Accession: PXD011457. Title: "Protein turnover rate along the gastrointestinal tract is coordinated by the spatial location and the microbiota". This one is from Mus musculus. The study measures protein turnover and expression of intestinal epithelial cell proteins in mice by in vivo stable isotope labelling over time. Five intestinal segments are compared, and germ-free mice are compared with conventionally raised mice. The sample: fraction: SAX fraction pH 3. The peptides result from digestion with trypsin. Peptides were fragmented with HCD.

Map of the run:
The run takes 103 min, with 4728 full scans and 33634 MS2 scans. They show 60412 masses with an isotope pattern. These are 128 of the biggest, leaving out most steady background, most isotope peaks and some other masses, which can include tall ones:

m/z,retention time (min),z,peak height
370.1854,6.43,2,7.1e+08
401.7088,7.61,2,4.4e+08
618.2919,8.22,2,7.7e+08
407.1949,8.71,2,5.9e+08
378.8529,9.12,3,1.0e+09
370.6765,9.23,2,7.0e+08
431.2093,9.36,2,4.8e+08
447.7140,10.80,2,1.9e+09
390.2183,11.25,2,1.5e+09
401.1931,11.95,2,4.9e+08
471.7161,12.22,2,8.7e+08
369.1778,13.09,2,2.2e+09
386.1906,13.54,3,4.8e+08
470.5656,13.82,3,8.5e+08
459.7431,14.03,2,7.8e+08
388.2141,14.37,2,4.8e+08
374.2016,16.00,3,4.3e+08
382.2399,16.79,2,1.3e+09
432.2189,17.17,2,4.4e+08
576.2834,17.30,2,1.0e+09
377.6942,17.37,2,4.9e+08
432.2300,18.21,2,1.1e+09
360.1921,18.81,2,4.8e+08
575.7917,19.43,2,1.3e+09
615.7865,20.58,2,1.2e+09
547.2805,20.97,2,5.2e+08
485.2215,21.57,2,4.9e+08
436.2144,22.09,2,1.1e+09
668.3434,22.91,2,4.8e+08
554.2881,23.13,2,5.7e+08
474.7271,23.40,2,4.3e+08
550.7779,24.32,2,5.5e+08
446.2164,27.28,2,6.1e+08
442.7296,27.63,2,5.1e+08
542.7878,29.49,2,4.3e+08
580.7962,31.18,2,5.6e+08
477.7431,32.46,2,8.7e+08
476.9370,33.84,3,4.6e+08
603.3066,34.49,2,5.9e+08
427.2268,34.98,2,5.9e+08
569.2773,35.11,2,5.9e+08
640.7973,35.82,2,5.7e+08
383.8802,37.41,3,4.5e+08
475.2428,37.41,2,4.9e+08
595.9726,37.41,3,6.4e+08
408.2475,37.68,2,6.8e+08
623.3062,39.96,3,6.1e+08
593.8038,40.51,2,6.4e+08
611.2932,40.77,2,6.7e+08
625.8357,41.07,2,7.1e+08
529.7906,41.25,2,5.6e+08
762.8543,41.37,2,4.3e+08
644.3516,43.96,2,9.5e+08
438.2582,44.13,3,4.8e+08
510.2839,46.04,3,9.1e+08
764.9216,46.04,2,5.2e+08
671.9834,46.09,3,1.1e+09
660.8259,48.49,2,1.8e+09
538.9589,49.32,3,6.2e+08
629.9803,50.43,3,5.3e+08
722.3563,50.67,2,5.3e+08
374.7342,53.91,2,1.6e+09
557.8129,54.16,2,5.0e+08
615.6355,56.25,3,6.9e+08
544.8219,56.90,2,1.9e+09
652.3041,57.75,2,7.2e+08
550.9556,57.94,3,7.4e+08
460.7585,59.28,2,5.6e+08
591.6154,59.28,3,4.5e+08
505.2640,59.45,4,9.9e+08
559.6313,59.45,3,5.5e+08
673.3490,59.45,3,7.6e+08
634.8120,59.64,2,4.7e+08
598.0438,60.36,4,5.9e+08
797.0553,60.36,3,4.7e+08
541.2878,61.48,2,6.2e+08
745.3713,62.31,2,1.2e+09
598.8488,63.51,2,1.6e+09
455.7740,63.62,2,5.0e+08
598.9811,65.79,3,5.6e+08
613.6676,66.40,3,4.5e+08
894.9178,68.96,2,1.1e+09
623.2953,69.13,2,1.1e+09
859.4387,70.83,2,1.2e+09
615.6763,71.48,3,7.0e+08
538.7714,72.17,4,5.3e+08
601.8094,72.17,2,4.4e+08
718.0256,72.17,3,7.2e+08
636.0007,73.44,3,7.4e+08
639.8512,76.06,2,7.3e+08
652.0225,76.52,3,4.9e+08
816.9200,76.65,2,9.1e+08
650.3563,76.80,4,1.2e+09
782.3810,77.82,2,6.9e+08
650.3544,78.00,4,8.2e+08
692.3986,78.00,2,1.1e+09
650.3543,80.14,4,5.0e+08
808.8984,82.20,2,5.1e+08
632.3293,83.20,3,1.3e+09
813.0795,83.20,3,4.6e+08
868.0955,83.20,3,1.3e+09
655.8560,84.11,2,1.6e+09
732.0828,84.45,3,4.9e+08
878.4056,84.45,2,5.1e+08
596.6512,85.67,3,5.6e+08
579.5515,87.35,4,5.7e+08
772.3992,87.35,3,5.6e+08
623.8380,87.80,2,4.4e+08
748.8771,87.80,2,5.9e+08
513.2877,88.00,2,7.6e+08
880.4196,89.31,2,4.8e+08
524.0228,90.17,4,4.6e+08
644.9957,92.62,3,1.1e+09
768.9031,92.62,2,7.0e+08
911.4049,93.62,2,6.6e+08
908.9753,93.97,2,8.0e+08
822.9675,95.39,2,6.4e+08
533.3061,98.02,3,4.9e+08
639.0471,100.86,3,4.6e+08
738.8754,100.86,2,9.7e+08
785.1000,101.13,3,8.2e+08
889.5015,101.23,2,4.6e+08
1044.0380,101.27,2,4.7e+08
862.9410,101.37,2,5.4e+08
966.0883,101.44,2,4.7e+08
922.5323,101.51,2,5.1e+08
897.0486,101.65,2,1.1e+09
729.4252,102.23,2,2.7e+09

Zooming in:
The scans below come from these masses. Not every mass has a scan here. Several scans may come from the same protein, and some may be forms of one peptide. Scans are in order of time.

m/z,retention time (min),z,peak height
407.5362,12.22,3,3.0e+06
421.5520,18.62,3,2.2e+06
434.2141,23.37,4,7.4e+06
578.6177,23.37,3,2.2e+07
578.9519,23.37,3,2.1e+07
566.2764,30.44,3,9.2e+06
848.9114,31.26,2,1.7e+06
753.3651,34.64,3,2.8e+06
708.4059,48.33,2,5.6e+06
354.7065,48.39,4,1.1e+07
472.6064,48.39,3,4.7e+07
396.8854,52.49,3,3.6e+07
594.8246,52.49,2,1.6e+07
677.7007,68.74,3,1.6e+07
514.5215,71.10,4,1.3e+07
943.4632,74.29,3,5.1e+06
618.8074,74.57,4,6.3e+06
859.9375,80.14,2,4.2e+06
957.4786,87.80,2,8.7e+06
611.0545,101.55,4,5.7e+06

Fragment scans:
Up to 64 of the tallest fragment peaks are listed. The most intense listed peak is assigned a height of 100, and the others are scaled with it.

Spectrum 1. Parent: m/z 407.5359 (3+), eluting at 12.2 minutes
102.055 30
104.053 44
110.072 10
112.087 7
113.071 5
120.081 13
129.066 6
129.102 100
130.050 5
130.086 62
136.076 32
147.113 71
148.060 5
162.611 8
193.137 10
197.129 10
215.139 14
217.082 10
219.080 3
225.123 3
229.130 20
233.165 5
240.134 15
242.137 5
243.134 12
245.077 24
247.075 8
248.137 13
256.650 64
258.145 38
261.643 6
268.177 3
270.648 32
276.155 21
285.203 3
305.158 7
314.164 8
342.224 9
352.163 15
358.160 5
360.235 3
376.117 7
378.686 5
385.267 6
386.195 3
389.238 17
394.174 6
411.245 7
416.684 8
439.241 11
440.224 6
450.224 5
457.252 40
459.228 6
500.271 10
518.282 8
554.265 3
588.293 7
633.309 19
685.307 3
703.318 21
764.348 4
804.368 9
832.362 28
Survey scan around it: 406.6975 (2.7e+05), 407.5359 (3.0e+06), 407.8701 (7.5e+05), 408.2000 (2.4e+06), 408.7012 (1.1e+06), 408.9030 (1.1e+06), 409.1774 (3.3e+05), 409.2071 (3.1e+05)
Rank 1: RKGDMDELEK (confidence 99%)
Protein: Structural maintenance of chromosomes protein 1A (Smc1a, Q9CU62)
Explained peaks:
147.113  y1
276.155  y2
389.238  y3
518.282  y4
633.309  y5
764.348  y6
285.203  b2
342.224  b3
457.252  b4
229.130  b4^2
588.293  b5
703.318  b6
352.163  b6^2
832.362  b7
416.684  b7^2
129.102  y1-H2O
130.086  y1-NH3
258.145  y2-H2O
500.271  y4-H2O
268.177  b2-NH3
162.611  b3-H2O^2
439.241  b4-H2O
440.224  b4-NH3
685.307  b6-H2O
804.368  a7
215.139  int(EL-CO)
217.082  int(DE-CO)
219.080  int(DM-CO)
225.123  int(EL-H2O)
243.134  int(EL)
245.077  int(DE)
247.075  int(DM)
358.160  int(DEL)
376.117  int(MDE)
102.055  imm(E)
104.053  imm(M)
112.087  imm(R-NH3)

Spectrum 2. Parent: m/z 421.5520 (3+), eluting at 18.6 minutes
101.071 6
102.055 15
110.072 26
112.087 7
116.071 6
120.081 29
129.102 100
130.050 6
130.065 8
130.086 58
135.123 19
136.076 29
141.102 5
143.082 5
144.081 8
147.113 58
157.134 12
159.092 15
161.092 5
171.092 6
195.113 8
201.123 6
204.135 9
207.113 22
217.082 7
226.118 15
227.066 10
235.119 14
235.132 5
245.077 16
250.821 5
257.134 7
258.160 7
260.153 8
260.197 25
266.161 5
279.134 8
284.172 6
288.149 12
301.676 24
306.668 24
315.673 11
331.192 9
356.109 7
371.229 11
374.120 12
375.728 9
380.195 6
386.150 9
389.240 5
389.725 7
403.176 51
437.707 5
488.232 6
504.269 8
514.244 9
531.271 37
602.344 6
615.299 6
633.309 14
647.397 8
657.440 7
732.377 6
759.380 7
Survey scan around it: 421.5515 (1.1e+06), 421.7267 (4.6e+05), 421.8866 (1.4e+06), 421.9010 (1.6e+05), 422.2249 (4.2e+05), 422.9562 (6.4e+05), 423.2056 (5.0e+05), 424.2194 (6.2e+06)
Rank 1: RMDKVEDELK (confidence 99%)
Protein: Structural maintenance of chromosomes protein 1A (Smc1a, Q9CU62)
Explained peaks:
147.113  y1
260.197  y2
389.240  y3
504.269  y4
633.309  y5
732.377  y6
288.149  b2
403.176  b3
531.271  b4
315.673  b5^2
759.380  b6
380.195  b6^2
437.707  b7^2
129.102  y1-H2O
130.086  y1-NH3
371.229  y3-H2O
615.299  y5-H2O
386.150  b3-NH3
514.244  b4-NH3
257.134  b4-H2O^2
306.668  b5-H2O^2
260.153  a2
217.082  int(ED-CO)
227.066  int(ED-H2O)
245.077  int(ED)
356.109  int(EDE-H2O)
374.120  int(EDE)
102.055  imm(E)
112.087  imm(R-NH3)

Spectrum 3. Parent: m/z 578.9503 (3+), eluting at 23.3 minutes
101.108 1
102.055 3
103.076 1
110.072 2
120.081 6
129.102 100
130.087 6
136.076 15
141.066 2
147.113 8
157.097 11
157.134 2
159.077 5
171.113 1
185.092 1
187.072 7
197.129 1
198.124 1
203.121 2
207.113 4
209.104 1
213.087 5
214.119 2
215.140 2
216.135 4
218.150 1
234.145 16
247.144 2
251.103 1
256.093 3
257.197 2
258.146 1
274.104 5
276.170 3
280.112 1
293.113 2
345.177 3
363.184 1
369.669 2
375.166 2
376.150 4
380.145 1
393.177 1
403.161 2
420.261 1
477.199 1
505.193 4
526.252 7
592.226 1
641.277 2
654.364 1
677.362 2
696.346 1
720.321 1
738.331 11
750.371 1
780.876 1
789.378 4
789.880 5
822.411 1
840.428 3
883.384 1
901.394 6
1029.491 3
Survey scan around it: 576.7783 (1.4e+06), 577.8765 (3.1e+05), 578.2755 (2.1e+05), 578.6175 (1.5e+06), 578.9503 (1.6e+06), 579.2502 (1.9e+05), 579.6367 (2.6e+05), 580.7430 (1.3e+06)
Rank 1: GVGESFKKYPDYESK as its M+1 isotope (confidence 99%)
Protein: Hypoxia up-regulated protein 1 (Hyou1, Q9JKR6)
Explained peaks:
147.113  y1
234.145  y2
363.184  y3
526.252  y4
641.277  y5
738.331  y6
369.669  y6^2
901.394  y7
1029.491  y8
696.346  y11^2
789.378  y13^2
157.097  b2
214.119  b3
130.087  y1-NH3
216.135  y2-H2O
345.177  y3-H2O
720.321  y6-H2O
883.384  y7-H2O
129.102  a2
159.077  int(GE-CO)
185.092  int(PD-CO)
187.072  int(GE)
213.087  int(PD)
256.093  int(GES-H2O)
257.197  int(KK)
274.104  int(GES)
276.170  int(FK)
293.113  int(YE)
376.150  int(YPD)
380.145  int(YES)
420.261  int(KKY)
505.193  int(PDYE)
592.226  int(PDYES)
101.108  imm(K)
102.055  imm(E)
120.081  imm(F)
136.076  imm(Y)
789.880  y13^2 13C

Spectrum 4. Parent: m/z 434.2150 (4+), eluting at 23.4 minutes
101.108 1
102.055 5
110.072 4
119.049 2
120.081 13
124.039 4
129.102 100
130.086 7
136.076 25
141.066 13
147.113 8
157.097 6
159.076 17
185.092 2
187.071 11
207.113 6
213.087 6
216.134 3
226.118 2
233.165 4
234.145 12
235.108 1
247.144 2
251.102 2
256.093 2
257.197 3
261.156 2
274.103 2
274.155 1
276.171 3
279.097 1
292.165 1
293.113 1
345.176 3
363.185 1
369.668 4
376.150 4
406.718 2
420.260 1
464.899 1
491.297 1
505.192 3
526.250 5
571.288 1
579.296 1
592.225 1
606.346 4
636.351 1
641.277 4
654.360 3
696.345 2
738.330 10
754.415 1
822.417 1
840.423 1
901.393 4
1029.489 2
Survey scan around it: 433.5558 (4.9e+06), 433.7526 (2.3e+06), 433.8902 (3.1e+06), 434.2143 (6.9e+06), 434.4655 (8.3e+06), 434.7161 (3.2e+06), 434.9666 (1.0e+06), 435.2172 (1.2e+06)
Rank 1: GVGESFKKYPDYESK (confidence 99%)
Protein: Hypoxia up-regulated protein 1 (Hyou1, Q9JKR6)
Explained peaks:
147.113  y1
234.145  y2
363.185  y3
526.250  y4
641.277  y5
738.330  y6
369.668  y6^2
901.393  y7
1029.489  y8
579.296  y9^2
696.345  y11^2
157.097  b2
130.086  y1-NH3
216.134  y2-H2O
345.176  y3-H2O
129.102  a2
159.076  int(GE-CO)
185.092  int(PD-CO)
187.071  int(GE)
207.113  int(SF-CO)
213.087  int(PD)
235.108  int(SF)
251.102  int(DY-CO)
256.093  int(GES-H2O)
257.197  int(KK)
274.103  int(GES)
276.171  int(FK)
279.097  int(DY)
292.165  int(KY)
293.113  int(YE)
376.150  int(YPD)
420.260  int(KKY)
491.297  int(SFKK)
505.192  int(PDYE)
592.225  int(PDYES)
101.108  imm(K)
102.055  imm(E)
120.081  imm(F)
136.076  imm(Y)

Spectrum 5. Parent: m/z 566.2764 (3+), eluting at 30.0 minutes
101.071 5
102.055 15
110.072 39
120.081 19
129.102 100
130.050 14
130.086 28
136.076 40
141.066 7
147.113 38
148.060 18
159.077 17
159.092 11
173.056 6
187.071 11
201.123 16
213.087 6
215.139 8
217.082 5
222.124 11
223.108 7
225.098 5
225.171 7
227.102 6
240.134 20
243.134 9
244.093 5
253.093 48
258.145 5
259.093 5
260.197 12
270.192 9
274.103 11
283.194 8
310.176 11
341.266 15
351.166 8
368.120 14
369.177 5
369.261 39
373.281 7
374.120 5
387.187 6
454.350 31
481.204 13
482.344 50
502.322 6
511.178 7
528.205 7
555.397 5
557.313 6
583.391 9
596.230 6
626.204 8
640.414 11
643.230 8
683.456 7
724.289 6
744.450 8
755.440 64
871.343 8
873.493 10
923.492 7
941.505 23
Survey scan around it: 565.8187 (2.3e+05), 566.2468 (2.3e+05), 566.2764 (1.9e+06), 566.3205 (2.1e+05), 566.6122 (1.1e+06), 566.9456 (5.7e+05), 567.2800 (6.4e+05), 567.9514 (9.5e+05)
Rank 1: RIVITGDADIDHDQE (confidence 99%)
Protein: a variant or close relative of Band 4.1-like protein 3 (Epb41l3, Q9WV92)
Explained peaks:
148.060  y1
528.205  y4
643.230  y5
871.343  y7
270.192  b2
369.261  b3
482.344  b4
583.391  b5
640.414  b6
755.440  b7
941.505  b9
130.050  y1-H2O
259.093  y2-NH3
374.120  y3-NH3
511.178  y4-NH3
626.204  y5-NH3
283.194  b5-H2O^2
923.492  b9-H2O
341.266  a3
454.350  a4
555.397  a5
244.093  int(GDA)
274.103  int(TGD)
368.120  int(DHD)
481.204  int(DIDH)
101.071  imm(Q)
102.055  imm(E)
110.072  imm(H)
Further peaks fit a co-eluting peptide: EKEELELLK, charge 2, m/z 565.82; its peaks: y1 147.113, b2 258.145, y2 260.197, y3 373.281, b3 387.187, y4 502.322, y6 744.450, y7 873.493

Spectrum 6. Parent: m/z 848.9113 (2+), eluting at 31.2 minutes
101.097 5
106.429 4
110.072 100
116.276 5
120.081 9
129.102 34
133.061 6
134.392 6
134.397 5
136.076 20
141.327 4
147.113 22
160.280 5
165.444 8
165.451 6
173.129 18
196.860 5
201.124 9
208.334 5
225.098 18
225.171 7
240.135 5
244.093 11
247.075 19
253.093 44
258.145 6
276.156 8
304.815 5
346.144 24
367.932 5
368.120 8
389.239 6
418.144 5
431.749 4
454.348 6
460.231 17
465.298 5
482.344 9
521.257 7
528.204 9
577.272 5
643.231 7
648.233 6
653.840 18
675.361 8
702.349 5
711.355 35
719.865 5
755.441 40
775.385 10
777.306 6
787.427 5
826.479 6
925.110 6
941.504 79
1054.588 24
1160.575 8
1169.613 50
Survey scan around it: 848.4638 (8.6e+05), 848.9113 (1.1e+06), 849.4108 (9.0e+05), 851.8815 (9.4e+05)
The same neutral mass as scan 5, at another charge. The peaks in common include scan 5's b4, b7, b9, y4 and y5.
Rank 1: RIVITGDADIDHDQE (confidence 99%)
Protein: a variant or close relative of Band 4.1-like protein 3 (Epb41l3, Q9WV92)
Explained peaks:
528.204  y4
643.231  y5
482.344  b4
755.441  b7
826.479  b8
941.504  b9
1054.588  b10
1169.613  b11
653.840  b12^2
711.355  b13^2
775.385  b14^2
702.349  b13-H2O^2
454.348  a4
225.098  int(DH-CO)
244.093  int(DQ)
253.093  int(DH)
368.120  int(DHD)
110.072  imm(H)

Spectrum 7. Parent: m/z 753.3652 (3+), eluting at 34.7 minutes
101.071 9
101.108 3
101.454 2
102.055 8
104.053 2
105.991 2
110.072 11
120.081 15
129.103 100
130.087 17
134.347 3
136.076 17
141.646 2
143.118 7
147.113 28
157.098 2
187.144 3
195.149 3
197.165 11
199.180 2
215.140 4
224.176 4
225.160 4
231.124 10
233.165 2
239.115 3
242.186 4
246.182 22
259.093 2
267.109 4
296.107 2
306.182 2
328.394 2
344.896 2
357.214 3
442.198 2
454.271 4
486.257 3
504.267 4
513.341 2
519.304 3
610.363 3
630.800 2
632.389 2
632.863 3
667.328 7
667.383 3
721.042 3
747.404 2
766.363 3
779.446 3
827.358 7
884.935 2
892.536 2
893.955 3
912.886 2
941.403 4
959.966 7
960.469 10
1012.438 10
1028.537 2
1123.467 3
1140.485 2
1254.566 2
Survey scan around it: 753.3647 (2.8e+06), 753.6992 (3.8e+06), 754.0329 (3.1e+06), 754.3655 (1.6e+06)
Rank 1: unknown

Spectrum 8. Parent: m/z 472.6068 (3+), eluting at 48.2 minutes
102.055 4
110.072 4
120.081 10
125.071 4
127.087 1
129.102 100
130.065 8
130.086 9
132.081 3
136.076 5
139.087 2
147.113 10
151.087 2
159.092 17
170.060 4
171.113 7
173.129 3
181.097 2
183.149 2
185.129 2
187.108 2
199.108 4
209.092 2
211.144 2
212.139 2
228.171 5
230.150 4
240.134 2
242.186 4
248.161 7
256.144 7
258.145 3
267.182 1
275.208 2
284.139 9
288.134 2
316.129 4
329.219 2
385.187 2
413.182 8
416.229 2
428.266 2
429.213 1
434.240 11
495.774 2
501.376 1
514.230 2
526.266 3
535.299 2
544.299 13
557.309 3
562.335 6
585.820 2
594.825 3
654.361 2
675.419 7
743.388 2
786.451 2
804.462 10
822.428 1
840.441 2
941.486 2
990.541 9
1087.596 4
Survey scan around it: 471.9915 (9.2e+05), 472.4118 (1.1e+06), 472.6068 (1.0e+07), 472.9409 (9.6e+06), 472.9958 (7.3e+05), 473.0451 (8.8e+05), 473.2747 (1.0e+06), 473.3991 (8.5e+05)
Rank 1: VKTPWELKWTK (confidence 99%)
Protein: ATP synthase F(0) complex subunit 8 (Mtatp8, P03930)
Explained peaks:
147.113  y1
248.161  y2
434.240  y3
562.335  y4
675.419  y5
804.462  y6
990.541  y7
495.774  y7^2
1087.596  y8
544.299  y8^2
594.825  y9^2
228.171  b2
329.219  b3
129.102  y1-H2O
130.086  y1-NH3
230.150  y2-H2O
416.229  y3-H2O
786.451  y6-H2O
535.299  y8-H2O^2
585.820  y9-H2O^2
211.144  b2-NH3
385.187  int(TPW)
413.182  int(PWE)
428.266  int(LKW)
429.213  int(WEL)
514.230  int(TPWE)
526.266  int(PWEL)
557.309  int(WELK)
654.361  int(PWELK)
840.441  int(PWELKW)
102.055  imm(E)
159.092  imm(W)

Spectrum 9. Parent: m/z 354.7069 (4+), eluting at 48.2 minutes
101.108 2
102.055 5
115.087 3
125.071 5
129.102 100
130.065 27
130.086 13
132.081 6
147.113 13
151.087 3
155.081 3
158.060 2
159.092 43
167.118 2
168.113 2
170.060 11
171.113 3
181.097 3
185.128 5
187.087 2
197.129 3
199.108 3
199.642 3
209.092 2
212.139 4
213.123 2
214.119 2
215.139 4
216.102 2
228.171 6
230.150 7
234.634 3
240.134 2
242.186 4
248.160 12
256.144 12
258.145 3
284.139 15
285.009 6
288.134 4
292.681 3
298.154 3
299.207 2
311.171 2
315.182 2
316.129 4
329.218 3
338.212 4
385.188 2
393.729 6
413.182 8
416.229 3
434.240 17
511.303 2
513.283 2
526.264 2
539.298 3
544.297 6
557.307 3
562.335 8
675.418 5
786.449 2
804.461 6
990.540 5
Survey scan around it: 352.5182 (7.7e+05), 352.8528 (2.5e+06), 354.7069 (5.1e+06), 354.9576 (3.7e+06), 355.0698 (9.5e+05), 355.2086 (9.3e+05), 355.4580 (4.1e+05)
The same neutral mass as scan 8, in a different charge state and at about the same time. Recurring here: that scan's y1, y2, y3, y4, y5, y6, y7 and y8^2.
Rank 1: VKTPWELKWTK (confidence 99%)
Protein: ATP synthase F(0) complex subunit 8 (Mtatp8, P03930)
Explained peaks:
147.113  y1
248.160  y2
434.240  y3
562.335  y4
675.418  y5
338.212  y5^2
804.461  y6
990.540  y7
544.297  y8^2
228.171  b2
329.218  b3
129.102  y1-H2O
130.086  y1-NH3
230.150  y2-H2O
416.229  y3-H2O
786.449  y6-H2O
393.729  y6-H2O^2
385.188  int(TPW)
413.182  int(PWE)
513.283  int(KTPW)
526.264  int(PWEL)
557.307  int(WELK)
101.108  imm(K)
102.055  imm(E)
159.092  imm(W)

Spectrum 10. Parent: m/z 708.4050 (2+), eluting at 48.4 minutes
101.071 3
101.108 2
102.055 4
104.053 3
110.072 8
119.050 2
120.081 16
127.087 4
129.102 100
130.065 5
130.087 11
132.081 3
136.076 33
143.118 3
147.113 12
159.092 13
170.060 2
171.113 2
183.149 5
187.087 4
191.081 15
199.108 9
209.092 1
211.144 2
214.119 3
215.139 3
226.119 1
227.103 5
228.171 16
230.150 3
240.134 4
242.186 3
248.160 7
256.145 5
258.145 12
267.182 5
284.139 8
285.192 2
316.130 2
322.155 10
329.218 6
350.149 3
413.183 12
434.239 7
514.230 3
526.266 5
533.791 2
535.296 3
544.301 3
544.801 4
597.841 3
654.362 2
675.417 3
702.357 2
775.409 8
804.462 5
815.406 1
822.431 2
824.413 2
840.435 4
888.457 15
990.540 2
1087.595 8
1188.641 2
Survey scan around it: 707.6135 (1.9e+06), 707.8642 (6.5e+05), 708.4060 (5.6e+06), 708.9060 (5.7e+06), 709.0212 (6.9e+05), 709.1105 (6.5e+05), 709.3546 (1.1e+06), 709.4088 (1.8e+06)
Same neutral mass as scan 9, in a different charge state and at about the same time. Shared peaks include scan 9's b3, y1, y2, y3, y5, y6, y7 and y8^2.
Rank 1: VKTPWELKWTK (confidence 99%)
Protein: ATP synthase F(0) complex subunit 8 (Mtatp8, P03930)
Explained peaks:
147.113  y1
248.160  y2
434.239  y3
675.417  y5
804.462  y6
990.540  y7
1087.595  y8
544.301  y8^2
1188.641  y9
228.171  b2
329.218  b3
129.102  y1-H2O
130.087  y1-NH3
230.150  y2-H2O
535.296  y8-H2O^2
211.144  b2-NH3
413.183  int(PWE)
514.230  int(TPWE)
526.266  int(PWEL)
654.362  int(PWELK)
840.435  int(PWELKW)
101.108  imm(K)
102.055  imm(E)
159.092  imm(W)
544.801  y8^2 13C

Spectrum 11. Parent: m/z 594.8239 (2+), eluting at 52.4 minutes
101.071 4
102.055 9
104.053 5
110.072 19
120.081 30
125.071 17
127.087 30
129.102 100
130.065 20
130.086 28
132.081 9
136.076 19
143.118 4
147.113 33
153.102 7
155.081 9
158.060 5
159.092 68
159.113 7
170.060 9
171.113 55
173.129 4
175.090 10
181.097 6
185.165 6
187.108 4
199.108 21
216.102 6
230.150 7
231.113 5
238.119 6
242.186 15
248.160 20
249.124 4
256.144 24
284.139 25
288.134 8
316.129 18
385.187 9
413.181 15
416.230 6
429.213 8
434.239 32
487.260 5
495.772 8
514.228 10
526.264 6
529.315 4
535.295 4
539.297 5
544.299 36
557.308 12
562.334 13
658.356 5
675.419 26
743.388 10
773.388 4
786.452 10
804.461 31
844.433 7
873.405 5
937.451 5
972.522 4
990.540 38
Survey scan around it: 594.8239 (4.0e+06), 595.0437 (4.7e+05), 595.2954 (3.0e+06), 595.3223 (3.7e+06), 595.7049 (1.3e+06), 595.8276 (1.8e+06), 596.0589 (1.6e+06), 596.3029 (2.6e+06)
Against scan 10, the neutral mass is about 227.16 Da lighter. Recurring here: that scan's y1, y2, y3, y5, y6, y7 and y8^2.
Rank 1: TPWELKWTK (confidence 99%)
Protein: ATP synthase F(0) complex subunit 8 (Mtatp8, P03930)
Explained peaks:
147.113  y1
248.160  y2
434.239  y3
562.334  y4
675.419  y5
804.461  y6
990.540  y7
495.772  y7^2
544.299  y8^2
199.108  b2
385.187  b3
514.228  b4
129.102  y1-H2O
130.086  y1-NH3
230.150  y2-H2O
416.230  y3-H2O
786.452  y6-H2O
972.522  y7-H2O
487.260  y7-NH3^2
535.295  y8-H2O^2
181.097  b2-H2O
171.113  a2
242.186  int(LK)
256.144  int(PW-CO)
284.139  int(PW)
288.134  int(WT)
316.129  int(WE)
413.181  int(PWE)
429.213  int(WEL)
526.264  int(PWEL)
529.315  int(LKWT)
557.308  int(WELK)
102.055  imm(E)
159.092  imm(W)

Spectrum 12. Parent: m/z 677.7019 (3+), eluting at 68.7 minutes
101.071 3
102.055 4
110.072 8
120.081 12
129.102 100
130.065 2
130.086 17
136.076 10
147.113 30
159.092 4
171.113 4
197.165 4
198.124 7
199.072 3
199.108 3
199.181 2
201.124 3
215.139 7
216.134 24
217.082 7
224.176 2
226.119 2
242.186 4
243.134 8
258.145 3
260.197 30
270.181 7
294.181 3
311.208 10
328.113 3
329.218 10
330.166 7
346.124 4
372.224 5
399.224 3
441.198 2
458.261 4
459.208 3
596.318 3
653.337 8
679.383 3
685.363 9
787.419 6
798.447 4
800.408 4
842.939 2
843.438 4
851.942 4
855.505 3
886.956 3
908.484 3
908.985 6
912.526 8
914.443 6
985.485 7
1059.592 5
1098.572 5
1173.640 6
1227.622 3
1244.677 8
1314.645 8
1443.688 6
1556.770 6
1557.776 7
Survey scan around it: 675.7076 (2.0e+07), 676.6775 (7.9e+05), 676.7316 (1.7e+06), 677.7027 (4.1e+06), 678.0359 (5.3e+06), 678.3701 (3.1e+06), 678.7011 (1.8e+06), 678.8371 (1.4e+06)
Rank 1: SKLESELANFGPRINDIK (confidence 99%)
Protein: Structural maintenance of chromosomes protein 1A (Smc1a, Q9CU62)
Explained peaks:
147.113  y1
260.197  y2
855.505  y7
912.526  y8
1059.592  y9
1173.640  y10
1244.677  y11
679.383  y12^2
851.942  y15^2
908.484  y16^2
216.134  b2
329.218  b3
458.261  b4
787.419  b7
129.102  y1-H2O
130.086  y1-NH3
242.186  y2-H2O
842.939  y15-H2O^2
198.124  b2-H2O
199.108  b2-NH3
311.208  b3-H2O
328.113  int(ESE-H2O)
330.166  int(LES)
346.124  int(ESE)
459.208  int(LESE)
596.318  int(PRIND)
102.055  imm(E)
120.081  imm(F)
843.438  y15-H2O^2 13C
908.985  y16^2 13C

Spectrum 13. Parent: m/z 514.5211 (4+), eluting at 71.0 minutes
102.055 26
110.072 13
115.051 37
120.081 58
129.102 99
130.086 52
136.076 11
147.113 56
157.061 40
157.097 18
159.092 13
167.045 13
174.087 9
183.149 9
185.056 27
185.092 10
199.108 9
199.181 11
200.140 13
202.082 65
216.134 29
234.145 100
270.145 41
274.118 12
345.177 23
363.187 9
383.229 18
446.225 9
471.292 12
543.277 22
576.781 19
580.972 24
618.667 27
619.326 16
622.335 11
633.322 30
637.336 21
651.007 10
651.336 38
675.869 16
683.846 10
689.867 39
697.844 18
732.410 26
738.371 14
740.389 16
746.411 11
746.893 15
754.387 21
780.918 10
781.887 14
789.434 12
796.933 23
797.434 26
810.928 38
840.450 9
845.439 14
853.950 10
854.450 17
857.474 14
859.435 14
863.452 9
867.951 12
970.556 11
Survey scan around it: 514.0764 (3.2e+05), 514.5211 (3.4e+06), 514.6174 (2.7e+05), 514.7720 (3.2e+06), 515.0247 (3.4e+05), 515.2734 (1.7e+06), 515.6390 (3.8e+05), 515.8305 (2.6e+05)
Rank 1: SNLLSRFTRNEFNLESK (confidence 90%)
Protein: Ras-related protein Rab-11B (Rab11b, P46638) (or a close relative)
Explained peaks:
147.113  y1
234.145  y2
363.187  y3
543.277  y13^3
580.972  y14^3
618.667  y15^3
202.082  b2
129.102  y1-H2O
130.086  y1-NH3
216.134  y2-H2O
345.177  y3-H2O
683.846  y11-H2O^2
185.056  b2-NH3
651.336  b11-NH3^2
781.887  b13-NH3^2
174.087  a2
102.055  imm(E)
120.081  imm(F)

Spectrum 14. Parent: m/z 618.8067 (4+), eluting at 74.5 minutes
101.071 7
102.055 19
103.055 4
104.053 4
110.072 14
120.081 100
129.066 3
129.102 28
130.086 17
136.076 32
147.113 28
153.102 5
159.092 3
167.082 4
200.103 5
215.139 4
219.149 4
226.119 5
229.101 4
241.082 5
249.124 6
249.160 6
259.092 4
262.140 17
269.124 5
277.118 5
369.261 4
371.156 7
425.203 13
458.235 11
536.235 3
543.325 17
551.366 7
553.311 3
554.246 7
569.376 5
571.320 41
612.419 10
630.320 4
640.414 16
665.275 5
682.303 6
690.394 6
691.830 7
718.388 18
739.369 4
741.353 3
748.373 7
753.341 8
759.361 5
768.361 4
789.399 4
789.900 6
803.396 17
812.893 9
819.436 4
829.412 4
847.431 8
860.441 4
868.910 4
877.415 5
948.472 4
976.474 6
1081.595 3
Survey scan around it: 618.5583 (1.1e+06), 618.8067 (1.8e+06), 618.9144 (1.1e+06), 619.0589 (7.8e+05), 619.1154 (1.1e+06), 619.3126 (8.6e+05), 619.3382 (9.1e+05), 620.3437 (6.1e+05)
Rank 1: ERTALFEEISRSGELAQEYDK as its M+1 isotope (confidence 99%)
Protein: Structural maintenance of chromosomes protein 1A (Smc1a, Q9CU62)
Explained peaks:
147.113  y1
262.140  y2
425.203  y3
554.246  y4
682.303  y5
753.341  y6
691.830  y12^2
748.373  y13^2
812.893  y14^2
877.415  y15^2
458.235  b4
571.320  b5
718.388  b6
847.431  b7
976.474  b8
803.396  b14^2
129.102  y1-H2O
130.086  y1-NH3
536.235  y4-H2O
665.275  y5-NH3
739.369  y13-H2O^2
868.910  y15-NH3^2
269.124  b2-NH3
553.311  b5-H2O
829.412  b7-H2O
102.055  a1
543.325  a5
690.394  a6
819.436  a7
948.472  a8
200.103  int(AQ)
241.082  int(EE-H2O)
249.124  int(FE-CO)
259.092  int(EE)
277.118  int(FE)
101.071  imm(Q)
120.081  imm(F)
136.076  imm(Y)

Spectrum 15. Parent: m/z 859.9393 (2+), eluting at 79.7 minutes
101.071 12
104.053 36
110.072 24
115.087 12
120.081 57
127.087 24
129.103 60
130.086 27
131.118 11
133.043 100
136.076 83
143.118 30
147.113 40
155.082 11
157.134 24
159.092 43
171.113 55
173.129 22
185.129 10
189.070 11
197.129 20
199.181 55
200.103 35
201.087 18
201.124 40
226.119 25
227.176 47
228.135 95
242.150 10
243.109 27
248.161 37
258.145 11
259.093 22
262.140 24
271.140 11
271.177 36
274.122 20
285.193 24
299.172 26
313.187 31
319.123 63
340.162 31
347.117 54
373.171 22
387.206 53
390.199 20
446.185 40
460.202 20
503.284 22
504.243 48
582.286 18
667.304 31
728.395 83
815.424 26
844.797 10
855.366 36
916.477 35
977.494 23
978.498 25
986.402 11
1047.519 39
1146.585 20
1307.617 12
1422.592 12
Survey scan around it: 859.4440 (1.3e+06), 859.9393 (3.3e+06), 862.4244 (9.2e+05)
Rank 1: ILC[Carbamidomethyl]WVMTSPQNLEK (confidence 85%)
Protein: Glycoprotein-N-acetylgalactosamine 3-beta-galactosyltransferase 1 (C1galt1, Q9JJ06)
Explained peaks:
147.113  y1
503.284  y4
728.395  y6
815.424  y7
916.477  y8
1047.519  y9
1146.585  y10
227.176  b2
387.206  b3
129.103  y1-H2O
130.086  y1-NH3
258.145  y2-H2O
199.181  a2
340.162  int(PQN)
446.185  int(C[Carbamidomethyl]WV)
460.202  int(LC[Carbamidomethyl]W)
582.286  int(PQNLE)
101.071  imm(Q)
104.053  imm(M)
133.043  imm(C(cam))
159.092  imm(W)

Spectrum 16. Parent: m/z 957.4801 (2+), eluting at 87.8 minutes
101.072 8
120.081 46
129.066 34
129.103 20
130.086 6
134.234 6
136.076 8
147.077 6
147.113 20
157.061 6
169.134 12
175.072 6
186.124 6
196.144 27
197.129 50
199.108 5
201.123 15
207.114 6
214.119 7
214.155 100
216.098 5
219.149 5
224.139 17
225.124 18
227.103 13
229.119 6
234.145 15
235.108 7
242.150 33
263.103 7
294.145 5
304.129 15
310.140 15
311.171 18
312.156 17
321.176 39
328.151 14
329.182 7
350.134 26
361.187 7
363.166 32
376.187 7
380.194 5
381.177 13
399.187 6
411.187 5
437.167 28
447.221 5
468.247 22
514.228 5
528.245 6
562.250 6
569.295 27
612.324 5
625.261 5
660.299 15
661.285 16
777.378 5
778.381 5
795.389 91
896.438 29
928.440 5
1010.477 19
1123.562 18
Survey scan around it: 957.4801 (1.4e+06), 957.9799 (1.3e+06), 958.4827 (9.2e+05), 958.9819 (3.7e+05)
Rank 1: QISSFDLLNTPETFSSK (confidence 99%)
Protein: Ras association domain-containing protein 6 (Rassf6, Q80UQ2)
Explained peaks:
147.113  y1
234.145  y2
321.176  y3
468.247  y4
569.295  y5
795.389  y7
896.438  y8
1010.477  y9
1123.562  y10
242.150  b2
329.182  b3
129.103  y1-H2O
130.086  y1-NH3
777.378  y7-H2O
224.139  b2-H2O
225.124  b2-NH3
311.171  b3-H2O
312.156  b3-NH3
399.187  b4-NH3
660.299  b6-H2O
661.285  b6-NH3
101.072  a1
214.155  a2
147.077  int(SS-CO)
157.061  int(SS-H2O)
175.072  int(SS)
199.108  int(TP)
201.123  int(IS)
207.114  int(SF-CO)
216.098  int(NT)
227.103  int(PE)
229.119  int(DL)
235.108  int(SF)
263.103  int(FD)
310.140  int(TPE-H2O)
328.151  int(TPE)
350.134  int(SFD)
376.187  int(FDL)
437.167  int(SSFD)
562.250  int(PETFS)
120.081  imm(F)

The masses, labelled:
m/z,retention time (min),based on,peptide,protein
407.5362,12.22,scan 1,RKGDMDELEK,Smc1a
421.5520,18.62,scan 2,RMDKVEDELK,Smc1a
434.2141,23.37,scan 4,GVGESFKKYPDYESK,Hyou1
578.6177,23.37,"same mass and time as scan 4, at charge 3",GVGESFKKYPDYESK,Hyou1
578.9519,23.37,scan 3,GVGESFKKYPDYESK as its M+1 isotope,Hyou1
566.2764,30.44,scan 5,RIVITGDADIDHDQE,a variant or close relative of Epb41l3
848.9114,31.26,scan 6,RIVITGDADIDHDQE,a variant or close relative of Epb41l3
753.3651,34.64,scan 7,unassigned,-
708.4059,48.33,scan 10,VKTPWELKWTK,Mtatp8
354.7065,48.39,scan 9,VKTPWELKWTK,Mtatp8
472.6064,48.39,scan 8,VKTPWELKWTK,Mtatp8
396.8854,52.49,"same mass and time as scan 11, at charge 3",TPWELKWTK,Mtatp8
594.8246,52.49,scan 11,TPWELKWTK,Mtatp8
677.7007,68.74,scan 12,SKLESELANFGPRINDIK,Smc1a
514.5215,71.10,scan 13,SNLLSRFTRNEFNLESK,Rab11b (or a close relative)
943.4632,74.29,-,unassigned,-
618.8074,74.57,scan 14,ERTALFEEISRSGELAQEYDK as its M+1 isotope,Smc1a
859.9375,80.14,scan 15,ILC[Carbamidomethyl]WVMTSPQNLEK,C1galt1
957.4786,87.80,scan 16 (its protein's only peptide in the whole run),QISSFDLLNTPETFSSK,Rassf6 (rests on one peptide)
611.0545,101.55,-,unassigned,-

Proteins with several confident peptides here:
- Scans 1, 2, 12 and 14: 4 peptides of Structural maintenance of chromosomes protein 1A (Smc1a, Q9CU62). These scans cover residues 150-170, 255-264, 329-338 and 735-752 of its 1233 residues.
- Scans 8, 9, 10 and 11: 2 peptides of ATP synthase F(0) complex subunit 8 (Mtatp8, P03930). These scans cover residues 47-57 of its 67 residues.